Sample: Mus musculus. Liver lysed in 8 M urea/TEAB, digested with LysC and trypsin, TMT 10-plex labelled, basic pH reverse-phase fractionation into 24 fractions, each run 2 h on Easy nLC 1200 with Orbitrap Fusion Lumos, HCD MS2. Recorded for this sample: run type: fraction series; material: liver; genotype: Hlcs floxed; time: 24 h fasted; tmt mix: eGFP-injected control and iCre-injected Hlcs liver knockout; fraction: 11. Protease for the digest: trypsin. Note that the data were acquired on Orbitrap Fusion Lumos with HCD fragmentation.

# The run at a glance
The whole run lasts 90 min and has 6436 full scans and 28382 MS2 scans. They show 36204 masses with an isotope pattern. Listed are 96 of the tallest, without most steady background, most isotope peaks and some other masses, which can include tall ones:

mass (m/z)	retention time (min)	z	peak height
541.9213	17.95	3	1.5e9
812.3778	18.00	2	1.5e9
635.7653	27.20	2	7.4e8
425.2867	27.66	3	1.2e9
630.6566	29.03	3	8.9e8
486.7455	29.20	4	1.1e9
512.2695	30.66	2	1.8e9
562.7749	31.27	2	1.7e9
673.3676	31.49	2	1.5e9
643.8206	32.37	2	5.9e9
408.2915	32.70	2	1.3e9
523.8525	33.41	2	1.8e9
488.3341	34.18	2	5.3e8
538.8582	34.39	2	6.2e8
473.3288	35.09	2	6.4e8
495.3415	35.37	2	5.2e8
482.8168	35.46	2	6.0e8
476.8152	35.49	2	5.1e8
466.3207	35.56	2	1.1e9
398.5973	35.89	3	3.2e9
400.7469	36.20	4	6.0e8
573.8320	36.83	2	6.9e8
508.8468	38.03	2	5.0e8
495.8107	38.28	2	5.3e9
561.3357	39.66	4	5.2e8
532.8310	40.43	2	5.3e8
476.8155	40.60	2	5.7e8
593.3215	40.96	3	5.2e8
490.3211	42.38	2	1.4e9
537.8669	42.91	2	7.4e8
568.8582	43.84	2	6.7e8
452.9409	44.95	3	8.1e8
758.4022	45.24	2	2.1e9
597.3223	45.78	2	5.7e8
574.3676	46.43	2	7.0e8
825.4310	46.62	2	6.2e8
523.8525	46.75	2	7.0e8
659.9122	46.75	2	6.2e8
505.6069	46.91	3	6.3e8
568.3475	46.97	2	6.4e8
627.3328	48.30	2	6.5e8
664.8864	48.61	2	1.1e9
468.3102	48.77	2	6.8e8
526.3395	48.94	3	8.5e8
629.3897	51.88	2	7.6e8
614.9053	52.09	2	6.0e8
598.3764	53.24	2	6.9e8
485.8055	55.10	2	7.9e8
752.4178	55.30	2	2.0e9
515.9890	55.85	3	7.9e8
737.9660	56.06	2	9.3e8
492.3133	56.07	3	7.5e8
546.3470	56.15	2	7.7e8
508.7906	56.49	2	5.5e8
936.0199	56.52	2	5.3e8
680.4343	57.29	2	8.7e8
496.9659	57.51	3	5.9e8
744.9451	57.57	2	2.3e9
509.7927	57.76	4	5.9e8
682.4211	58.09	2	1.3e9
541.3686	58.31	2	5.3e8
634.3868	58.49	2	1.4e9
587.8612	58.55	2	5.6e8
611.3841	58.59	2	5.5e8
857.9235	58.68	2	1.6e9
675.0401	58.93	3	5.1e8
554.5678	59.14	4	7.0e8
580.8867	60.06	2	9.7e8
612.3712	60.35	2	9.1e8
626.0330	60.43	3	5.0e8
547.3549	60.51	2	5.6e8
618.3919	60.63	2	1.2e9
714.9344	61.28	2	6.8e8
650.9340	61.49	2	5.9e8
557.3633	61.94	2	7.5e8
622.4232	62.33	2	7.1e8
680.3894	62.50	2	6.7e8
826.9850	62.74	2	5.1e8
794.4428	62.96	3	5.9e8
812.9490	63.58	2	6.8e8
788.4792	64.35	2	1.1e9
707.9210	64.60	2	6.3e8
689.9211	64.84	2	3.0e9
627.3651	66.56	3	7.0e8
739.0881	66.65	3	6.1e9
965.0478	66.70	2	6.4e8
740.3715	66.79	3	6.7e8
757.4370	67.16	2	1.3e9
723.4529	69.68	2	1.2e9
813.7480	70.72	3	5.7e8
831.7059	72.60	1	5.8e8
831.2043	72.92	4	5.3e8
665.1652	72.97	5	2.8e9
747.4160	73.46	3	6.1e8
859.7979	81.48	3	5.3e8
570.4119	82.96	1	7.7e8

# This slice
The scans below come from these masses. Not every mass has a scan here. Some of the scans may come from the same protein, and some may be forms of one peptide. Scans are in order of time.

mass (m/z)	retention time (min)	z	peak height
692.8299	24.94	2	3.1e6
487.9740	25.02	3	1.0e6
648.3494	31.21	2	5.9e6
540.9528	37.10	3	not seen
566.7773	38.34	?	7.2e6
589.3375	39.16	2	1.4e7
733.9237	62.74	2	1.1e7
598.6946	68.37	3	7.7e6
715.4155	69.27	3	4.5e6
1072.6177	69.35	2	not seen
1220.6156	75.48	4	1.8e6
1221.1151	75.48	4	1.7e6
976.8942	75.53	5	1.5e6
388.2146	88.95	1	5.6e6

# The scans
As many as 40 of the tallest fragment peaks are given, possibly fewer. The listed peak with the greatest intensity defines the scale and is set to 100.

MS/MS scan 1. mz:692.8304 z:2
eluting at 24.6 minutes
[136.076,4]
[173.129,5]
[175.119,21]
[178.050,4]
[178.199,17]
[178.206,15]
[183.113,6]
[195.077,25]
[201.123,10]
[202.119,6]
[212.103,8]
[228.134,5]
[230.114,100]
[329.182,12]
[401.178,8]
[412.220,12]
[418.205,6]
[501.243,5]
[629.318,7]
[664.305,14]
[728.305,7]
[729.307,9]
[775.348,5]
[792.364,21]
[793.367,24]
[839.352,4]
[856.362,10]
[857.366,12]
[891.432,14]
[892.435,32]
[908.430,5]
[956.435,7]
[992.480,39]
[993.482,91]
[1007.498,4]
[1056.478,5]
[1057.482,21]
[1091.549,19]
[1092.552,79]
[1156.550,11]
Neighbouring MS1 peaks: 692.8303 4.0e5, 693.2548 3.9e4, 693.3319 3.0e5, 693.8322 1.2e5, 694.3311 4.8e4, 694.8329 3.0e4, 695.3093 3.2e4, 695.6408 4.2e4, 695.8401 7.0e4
Likeliest peptide: unassigned

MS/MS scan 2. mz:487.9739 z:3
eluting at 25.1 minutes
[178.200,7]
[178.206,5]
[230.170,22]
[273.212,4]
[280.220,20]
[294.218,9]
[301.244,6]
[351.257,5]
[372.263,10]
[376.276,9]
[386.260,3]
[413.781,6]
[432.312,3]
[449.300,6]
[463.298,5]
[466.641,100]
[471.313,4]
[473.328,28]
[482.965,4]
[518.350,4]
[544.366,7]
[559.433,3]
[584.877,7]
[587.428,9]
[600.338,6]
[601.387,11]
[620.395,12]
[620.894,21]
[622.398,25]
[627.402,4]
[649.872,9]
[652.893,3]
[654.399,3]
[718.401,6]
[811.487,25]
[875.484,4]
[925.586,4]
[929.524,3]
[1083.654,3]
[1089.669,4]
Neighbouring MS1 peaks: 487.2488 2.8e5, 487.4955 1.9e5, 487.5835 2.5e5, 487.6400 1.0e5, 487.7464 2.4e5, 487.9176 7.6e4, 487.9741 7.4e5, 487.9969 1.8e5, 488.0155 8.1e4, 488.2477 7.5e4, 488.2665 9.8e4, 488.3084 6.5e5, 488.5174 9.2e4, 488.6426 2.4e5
Likeliest peptide: [TMT6plex]-K[TMT6plex]PSM[Oxidation]APK[TMT6plex]
Estimated confidence: 99%
Source protein: NADH dehydrogenase [ubiquinone] 1 alpha subcomplex assembly factor 4 (Ndufaf4, Q9D1H6)
Peaks accounted for:
tag ion 230.170
b1^2 294.218
y1 376.276
b3^2 386.260
precursor-CH4SO^3 466.641
y2 473.328
y3 544.366
a1 559.433
b1 587.428
y4-CH4SO 627.402
y6-CH4SO 811.487
y6 875.484
b5-CH4SO 925.586

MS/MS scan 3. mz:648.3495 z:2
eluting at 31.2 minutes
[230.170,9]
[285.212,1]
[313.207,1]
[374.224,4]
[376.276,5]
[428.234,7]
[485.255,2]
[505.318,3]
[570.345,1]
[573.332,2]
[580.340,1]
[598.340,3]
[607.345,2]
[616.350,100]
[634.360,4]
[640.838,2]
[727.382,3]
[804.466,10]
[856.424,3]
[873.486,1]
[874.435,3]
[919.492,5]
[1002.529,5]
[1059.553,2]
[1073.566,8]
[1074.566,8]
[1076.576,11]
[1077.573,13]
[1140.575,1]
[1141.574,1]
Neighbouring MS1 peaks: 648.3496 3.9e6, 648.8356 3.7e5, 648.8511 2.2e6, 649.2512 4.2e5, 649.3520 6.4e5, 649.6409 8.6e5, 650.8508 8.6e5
Likeliest peptide: [TMT6plex]-M[Oxidation]DGIEEK[TMT6plex]
Estimated confidence: 99%
Source protein: FAS-associated death domain protein (Fadd, Q61160)
Peaks accounted for:
tag ion 230.170
y4^2 374.224
y1 376.276
b2-CH4SO 428.234
b3-CH4SO 485.255
y2 505.318
b4-CH4SO 598.340
y3-H2O 616.350
y3 634.360
b5-CH4SO 727.382
y5 804.466
b6-CH4SO 856.424
y6 919.492

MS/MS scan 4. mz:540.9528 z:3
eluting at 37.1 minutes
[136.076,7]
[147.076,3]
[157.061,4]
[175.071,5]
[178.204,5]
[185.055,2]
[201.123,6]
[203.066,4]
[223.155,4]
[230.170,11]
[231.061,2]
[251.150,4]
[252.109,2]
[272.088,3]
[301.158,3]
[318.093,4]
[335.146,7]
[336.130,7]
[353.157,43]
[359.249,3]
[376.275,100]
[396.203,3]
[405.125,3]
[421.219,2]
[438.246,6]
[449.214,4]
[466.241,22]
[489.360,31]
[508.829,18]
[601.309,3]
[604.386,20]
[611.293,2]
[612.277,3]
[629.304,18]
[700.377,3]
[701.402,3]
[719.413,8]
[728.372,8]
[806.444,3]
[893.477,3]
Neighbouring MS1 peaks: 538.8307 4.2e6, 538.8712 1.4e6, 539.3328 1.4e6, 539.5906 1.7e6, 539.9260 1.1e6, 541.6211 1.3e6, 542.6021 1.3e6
Likeliest peptide: TNHIYVSSDDIK[TMT6plex]
Estimated confidence: 99%
Source protein: Pre-mRNA-processing-splicing factor 8 (Prpf8, Q99PV0)
Peaks accounted for:
Imm-Y 136.076
SS-CO internal 147.076
SS-H2O internal 157.061
SS internal 175.071
SD-H2O internal 185.055
SD internal 203.066
HI-CO internal 223.155
tag ion 230.170
DD internal 231.061
HI internal 251.150
NH internal 252.109
SDD internal 318.093
b3-H2O 335.146
b3-NH3 336.130
b3 353.157
y1-NH3 359.249
y1 376.275
SSDD internal 405.125
a4 438.246
b4-NH3 449.214
b4 466.241
y2 489.360
a5 601.309
y3 604.386
b5-H2O 611.293
b5-NH3 612.277
b5 629.304
a6 700.377
y4-H2O 701.402
y4 719.413
b6 728.372
y5 806.444
y6 893.477

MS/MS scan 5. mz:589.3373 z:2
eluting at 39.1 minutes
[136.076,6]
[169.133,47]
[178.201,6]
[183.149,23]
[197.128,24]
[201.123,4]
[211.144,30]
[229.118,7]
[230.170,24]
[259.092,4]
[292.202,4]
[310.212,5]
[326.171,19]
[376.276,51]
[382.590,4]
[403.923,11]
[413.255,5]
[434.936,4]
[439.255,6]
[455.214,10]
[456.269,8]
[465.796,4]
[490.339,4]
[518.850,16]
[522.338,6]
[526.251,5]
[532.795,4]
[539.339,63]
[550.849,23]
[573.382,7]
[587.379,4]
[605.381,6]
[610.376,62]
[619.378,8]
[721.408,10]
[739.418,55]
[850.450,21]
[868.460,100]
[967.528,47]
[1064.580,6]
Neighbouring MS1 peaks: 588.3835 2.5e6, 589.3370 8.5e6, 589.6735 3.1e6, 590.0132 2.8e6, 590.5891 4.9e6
Likeliest peptide: LPVEEAYK[TMT6plex]
Estimated confidence: 99%
Source protein: Desmoplakin (Dsp, E9Q557)
Peaks accounted for:
Imm-Y 136.076
PV-CO internal 169.133
a2 183.149
PV internal 197.128
VE-CO internal 201.123
b2 211.144
VE internal 229.118
tag ion 230.170
EE internal 259.092
b3-H2O 292.202
b3 310.212
PVE internal 326.171
y1 376.276
b4 439.255
PVEE internal 455.214
PVEEA internal 526.251
y7^2 532.795
y2 539.339
y3 610.376
y4-H2O 721.408
y4 739.418
y5-H2O 850.450
y5 868.460
y6 967.528
y7 1064.580

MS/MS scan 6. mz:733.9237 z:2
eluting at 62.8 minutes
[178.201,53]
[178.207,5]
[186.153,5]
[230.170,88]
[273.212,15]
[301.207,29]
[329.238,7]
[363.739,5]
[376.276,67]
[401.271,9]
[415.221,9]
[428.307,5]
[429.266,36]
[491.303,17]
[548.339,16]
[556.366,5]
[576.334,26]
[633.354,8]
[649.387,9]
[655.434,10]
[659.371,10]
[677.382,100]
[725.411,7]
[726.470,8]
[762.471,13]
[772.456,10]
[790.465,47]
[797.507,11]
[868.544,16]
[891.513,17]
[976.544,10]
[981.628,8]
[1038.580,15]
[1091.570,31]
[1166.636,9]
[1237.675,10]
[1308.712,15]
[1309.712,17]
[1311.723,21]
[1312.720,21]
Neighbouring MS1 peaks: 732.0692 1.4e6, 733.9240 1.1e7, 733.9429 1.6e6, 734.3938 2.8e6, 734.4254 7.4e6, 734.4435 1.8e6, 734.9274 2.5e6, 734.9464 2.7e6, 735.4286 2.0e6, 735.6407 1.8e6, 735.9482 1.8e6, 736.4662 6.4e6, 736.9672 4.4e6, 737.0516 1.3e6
Likeliest peptide: [TMT6plex]-AQFTIWDK[TMT6plex]
Estimated confidence: 99%
Source protein: Large ribosomal subunit protein mL39 (Mrpl39, Q9JKF7)
Peaks accounted for:
tag ion 230.170
a1 273.212
b1 301.207
y1 376.276
a2 401.271
b2 429.266
y2 491.303
a3 548.339
b3 576.334
a4 649.387
b4-H2O 659.371
b4 677.382
precursor-NH3^2 725.411
a5 762.471
b5-H2O 772.456
b5 790.465
y5 891.513
b6 976.544
y6 1038.580
b7 1091.570
y7 1166.636

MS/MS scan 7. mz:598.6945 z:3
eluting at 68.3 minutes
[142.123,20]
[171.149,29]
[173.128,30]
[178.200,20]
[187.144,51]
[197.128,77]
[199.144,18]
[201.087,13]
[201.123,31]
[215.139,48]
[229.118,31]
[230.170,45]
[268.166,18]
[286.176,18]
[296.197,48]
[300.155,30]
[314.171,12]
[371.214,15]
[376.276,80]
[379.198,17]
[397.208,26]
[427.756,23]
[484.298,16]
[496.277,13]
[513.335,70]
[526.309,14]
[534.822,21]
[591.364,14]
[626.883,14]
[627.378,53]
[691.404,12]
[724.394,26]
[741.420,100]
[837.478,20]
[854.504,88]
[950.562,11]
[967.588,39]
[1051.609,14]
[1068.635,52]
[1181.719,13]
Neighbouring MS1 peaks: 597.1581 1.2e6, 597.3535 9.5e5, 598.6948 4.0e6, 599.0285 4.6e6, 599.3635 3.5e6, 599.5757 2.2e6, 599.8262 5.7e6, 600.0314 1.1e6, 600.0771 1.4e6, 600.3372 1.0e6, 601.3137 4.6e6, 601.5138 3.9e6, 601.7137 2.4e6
Likeliest peptide: ITVVEALTLLNNHK[TMT6plex]
Estimated confidence: 99%
Source protein: NADH dehydrogenase [ubiquinone] 1 alpha subcomplex assembly factor 4 (Ndufaf4, Q9D1H6)
Peaks accounted for:
VV-CO internal 171.149
TV-CO internal 173.128
a2 187.144
b2-H2O 197.128
VV internal 199.144
EA internal 201.087
TV internal 201.123
b2 215.139
VE internal 229.118
tag ion 230.170
ALT-H2O internal 268.166
ALT internal 286.176
b3-H2O 296.197
VEA internal 300.155
EAL internal 314.171
y4^2 371.214
y1 376.276
y5^2 427.756
y6^2 484.298
y2 513.335
y7-NH3^2 526.309
y7^2 534.822
y8^2 591.364
y9^2 626.883
y3 627.378
y10^2 691.404
y4-NH3 724.394
y4 741.420
y5-NH3 837.478
y5 854.504
y6-NH3 950.562
y6 967.588
y7-NH3 1051.609
y7 1068.635
y8 1181.719

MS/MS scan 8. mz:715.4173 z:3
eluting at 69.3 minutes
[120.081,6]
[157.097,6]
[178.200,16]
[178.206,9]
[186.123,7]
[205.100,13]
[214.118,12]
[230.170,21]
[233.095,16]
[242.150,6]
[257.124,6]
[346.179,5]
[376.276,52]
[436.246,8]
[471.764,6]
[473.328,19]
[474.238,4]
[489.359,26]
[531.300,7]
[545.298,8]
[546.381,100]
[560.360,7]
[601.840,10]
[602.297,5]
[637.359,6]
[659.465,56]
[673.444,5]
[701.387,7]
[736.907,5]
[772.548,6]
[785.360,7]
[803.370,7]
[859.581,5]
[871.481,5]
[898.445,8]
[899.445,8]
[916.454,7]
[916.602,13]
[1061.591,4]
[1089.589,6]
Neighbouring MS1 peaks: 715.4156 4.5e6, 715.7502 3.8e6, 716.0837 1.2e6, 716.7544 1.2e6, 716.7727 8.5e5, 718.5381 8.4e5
Likeliest peptide: TMIQQGGSIVNVGSIIGLK[TMT6plex]
Estimated confidence: 99%
Source protein: 3-oxoacyl-[acyl-carrier-protein] reductase (Cbr4, Q91VT4)
Peaks accounted for:
VG internal 157.097
VN-CO internal 186.123
a2 205.100
VN internal 214.118
tag ion 230.170
b2 233.095
IQ internal 242.150
QQ internal 257.124
b3 346.179
y1 376.276
b4 474.238
y2 489.359
y3 546.381
b5 602.297
y4 659.465
y5 772.548
b8-H2O 785.360
b8 803.370
y6 859.581
b9-H2O 898.445
b9-H2O+i 899.445
b9 916.454
y7 916.602

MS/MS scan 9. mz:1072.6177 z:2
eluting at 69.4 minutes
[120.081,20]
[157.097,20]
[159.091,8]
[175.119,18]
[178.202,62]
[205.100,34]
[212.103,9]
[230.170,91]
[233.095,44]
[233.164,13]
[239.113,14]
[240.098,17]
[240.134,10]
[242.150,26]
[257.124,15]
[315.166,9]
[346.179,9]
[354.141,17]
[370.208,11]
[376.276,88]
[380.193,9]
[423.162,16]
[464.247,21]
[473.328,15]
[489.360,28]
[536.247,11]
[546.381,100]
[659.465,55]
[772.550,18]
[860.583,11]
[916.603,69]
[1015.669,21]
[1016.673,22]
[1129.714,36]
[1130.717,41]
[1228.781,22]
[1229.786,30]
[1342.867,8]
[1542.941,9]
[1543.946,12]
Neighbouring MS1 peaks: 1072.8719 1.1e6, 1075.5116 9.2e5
Same neutral mass as scan 8, in a different charge state and at about the same time. Recurring here: that scan's b2, b3, y1, y2, y3, y4, y5 and y7.
Likeliest peptide: TMIQQGGSIVNVGSIIGLK[TMT6plex]
Estimated confidence: 99%
Source protein: 3-oxoacyl-[acyl-carrier-protein] reductase (Cbr4, Q91VT4)
Peaks accounted for:
VG internal 157.097
a2 205.100
tag ion 230.170
b2 233.095
IQ internal 242.150
QQ internal 257.124
GGSI internal 315.166
b3 346.179
IQQ internal 370.208
y1 376.276
y2 489.360
y3 546.381
y4 659.465
y5 772.550
y7 916.603
y8 1015.669
y8+i 1016.673
y9 1129.714
y9+i 1130.717
y10 1228.781
y10+i 1229.786
y14 1542.941
y14+i 1543.946

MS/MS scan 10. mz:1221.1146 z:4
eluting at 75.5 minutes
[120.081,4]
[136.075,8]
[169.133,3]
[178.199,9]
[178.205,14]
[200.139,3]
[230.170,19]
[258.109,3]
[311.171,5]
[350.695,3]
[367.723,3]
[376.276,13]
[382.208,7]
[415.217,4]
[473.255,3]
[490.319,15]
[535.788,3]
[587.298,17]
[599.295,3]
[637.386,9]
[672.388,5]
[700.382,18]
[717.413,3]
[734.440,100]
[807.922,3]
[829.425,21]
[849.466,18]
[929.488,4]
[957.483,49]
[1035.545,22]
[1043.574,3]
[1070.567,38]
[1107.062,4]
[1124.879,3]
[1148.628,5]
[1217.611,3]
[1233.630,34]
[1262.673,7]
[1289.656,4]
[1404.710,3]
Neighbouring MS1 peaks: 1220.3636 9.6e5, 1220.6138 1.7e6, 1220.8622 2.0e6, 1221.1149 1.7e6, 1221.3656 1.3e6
Likeliest peptide: [TMT6plex]-ENNIEQIYPVNAISFHNIHNTFATGGSDGFVNIWDPFNK[TMT6plex] selected as M+3
Estimated confidence: 70%
Could also be: [TMT6plex]-ENNIEQIYPVNAISFHNIHN[Deamidated]TFATGGSDGFVNIWDPFNK[TMT6plex] selected as M+2 (prob. 15%)
Source protein: Mitotic checkpoint protein BUB3 (Bub3, Q9WVA3)
Peaks accounted for, assuming the first:
Imm-F 120.081
Imm-Y 136.075
tag ion 230.170
EQ internal 258.109
PVN internal 311.171
y4^2 367.723
y1 376.276
PVNA internal 382.208
b2 473.255
y2 490.319
b3 587.298
y3 637.386
a4 672.388
b4 700.382
y4-NH3 717.413
y4 734.440
b5 829.425
y5 849.466
a6 929.488
b6 957.483
y6 1035.545
b7 1070.567
b17^2 1107.062
y7 1148.628
b8 1233.630
y8 1262.673
b22-NH3^2 1404.710

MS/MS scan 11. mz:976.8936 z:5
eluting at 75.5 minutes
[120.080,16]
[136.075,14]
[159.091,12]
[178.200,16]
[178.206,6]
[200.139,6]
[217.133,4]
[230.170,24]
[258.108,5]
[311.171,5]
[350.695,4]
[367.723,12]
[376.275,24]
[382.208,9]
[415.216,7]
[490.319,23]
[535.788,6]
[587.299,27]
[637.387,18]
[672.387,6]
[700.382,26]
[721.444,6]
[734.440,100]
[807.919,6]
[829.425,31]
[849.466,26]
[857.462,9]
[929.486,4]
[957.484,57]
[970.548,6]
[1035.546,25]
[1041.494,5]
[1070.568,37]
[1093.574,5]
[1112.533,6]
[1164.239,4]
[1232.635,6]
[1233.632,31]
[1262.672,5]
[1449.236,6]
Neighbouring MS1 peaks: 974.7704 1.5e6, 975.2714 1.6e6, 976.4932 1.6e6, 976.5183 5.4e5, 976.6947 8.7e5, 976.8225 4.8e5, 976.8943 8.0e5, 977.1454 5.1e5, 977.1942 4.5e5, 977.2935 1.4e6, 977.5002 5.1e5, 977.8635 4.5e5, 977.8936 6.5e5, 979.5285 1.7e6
Likeliest peptide: [TMT6plex]-ENNIEQIYPVNAISFHNIHNTFATGGSDGFVNIWDPFNK[TMT6plex] selected as M+2
Estimated confidence: 80%
Could also be: [TMT6plex]-ENNIEQIYPVNAISFHN[Deamidated]IHNTFATGGSDGFVNIWDPFNK[TMT6plex] selected as M+1 (prob. 5%)
Source protein: Mitotic checkpoint protein BUB3 (Bub3, Q9WVA3)
Peaks accounted for, assuming the first:
Imm-F 120.080
Imm-Y 136.075
Imm-W 159.091
tag ion 230.170
EQ internal 258.108
PVN internal 311.171
y4^2 367.723
y1 376.275
PVNA internal 382.208
y2 490.319
b3 587.299
y3 637.387
a4 672.387
b4 700.382
y4 734.440
b5 829.425
y5 849.466
a6 929.486
b6 957.484
y6 1035.546
b7 1070.568
b8 1233.632
y8 1262.672

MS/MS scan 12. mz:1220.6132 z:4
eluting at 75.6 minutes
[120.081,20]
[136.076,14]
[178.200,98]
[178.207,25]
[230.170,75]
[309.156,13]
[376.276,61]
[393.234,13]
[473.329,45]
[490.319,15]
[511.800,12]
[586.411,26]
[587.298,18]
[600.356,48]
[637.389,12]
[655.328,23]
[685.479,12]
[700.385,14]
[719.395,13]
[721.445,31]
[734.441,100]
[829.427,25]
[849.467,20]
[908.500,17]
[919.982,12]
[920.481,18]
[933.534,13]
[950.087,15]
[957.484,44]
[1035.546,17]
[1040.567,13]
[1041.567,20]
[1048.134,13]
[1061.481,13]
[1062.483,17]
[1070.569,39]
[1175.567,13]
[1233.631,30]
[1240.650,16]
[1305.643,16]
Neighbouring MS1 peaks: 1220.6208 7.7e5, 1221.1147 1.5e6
Likeliest peptide: [TMT6plex]-ENNIEQIYPVNAISFHNIHNTFATGGSDGFVNIWDPFNK[TMT6plex] selected as M+1
Estimated confidence: 70%
Source protein: Mitotic checkpoint protein BUB3 (Bub3, Q9WVA3), if the peptide is right
Peaks accounted for:
Imm-F 120.081
Imm-Y 136.076
tag ion 230.170
y1 376.276
y2 490.319
b3 587.298
y3 637.389
b4 700.385
y4 734.441
b5 829.427
y5 849.467
b6 957.484
y6 1035.546
b7 1070.569
b8 1233.631

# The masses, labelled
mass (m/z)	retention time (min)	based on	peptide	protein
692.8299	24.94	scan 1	unlabelled	-
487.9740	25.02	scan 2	[TMT6plex]-K[TMT6plex]PSM[Oxidation]APK[TMT6plex]	Ndufaf4
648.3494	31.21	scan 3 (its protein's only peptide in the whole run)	[TMT6plex]-M[Oxidation]DGIEEK[TMT6plex]	Fadd (rests on one peptide)
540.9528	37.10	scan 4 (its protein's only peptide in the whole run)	TNHIYVSSDDIK[TMT6plex]	Prpf8 (rests on one peptide)
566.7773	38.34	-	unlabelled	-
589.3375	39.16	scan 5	LPVEEAYK[TMT6plex]	Dsp
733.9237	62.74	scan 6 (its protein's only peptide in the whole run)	[TMT6plex]-AQFTIWDK[TMT6plex]	Mrpl39 (rests on one peptide)
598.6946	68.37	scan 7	ITVVEALTLLNNHK[TMT6plex]	Ndufaf4
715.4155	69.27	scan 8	TMIQQGGSIVNVGSIIGLK[TMT6plex]	Cbr4
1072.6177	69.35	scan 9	TMIQQGGSIVNVGSIIGLK[TMT6plex]	Cbr4
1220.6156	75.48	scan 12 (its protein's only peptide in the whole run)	[TMT6plex]-ENNIEQIYPVNAISFHNIHNTFATGGSDGFVNIWDPFNK[TMT6plex] selected as M+1 (uncertain)	Bub3, if the peptide is right (rests on one peptide)
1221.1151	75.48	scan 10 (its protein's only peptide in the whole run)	[TMT6plex]-ENNIEQIYPVNAISFHNIHNTFATGGSDGFVNIWDPFNK[TMT6plex] selected as M+3 (uncertain)	Bub3 (rests on one peptide)
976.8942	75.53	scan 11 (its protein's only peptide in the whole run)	[TMT6plex]-ENNIEQIYPVNAISFHNIHNTFATGGSDGFVNIWDPFNK[TMT6plex] selected as M+2 (uncertain)	Bub3 (rests on one peptide)
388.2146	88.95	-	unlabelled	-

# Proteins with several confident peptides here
- Scans 2 and 7: 2 peptides of NADH dehydrogenase [ubiquinone] 1 alpha subcomplex assembly factor 4 (Ndufaf4, Q9D1H6). These scans cover residues 26-32 and 112-125 of its 173 residues.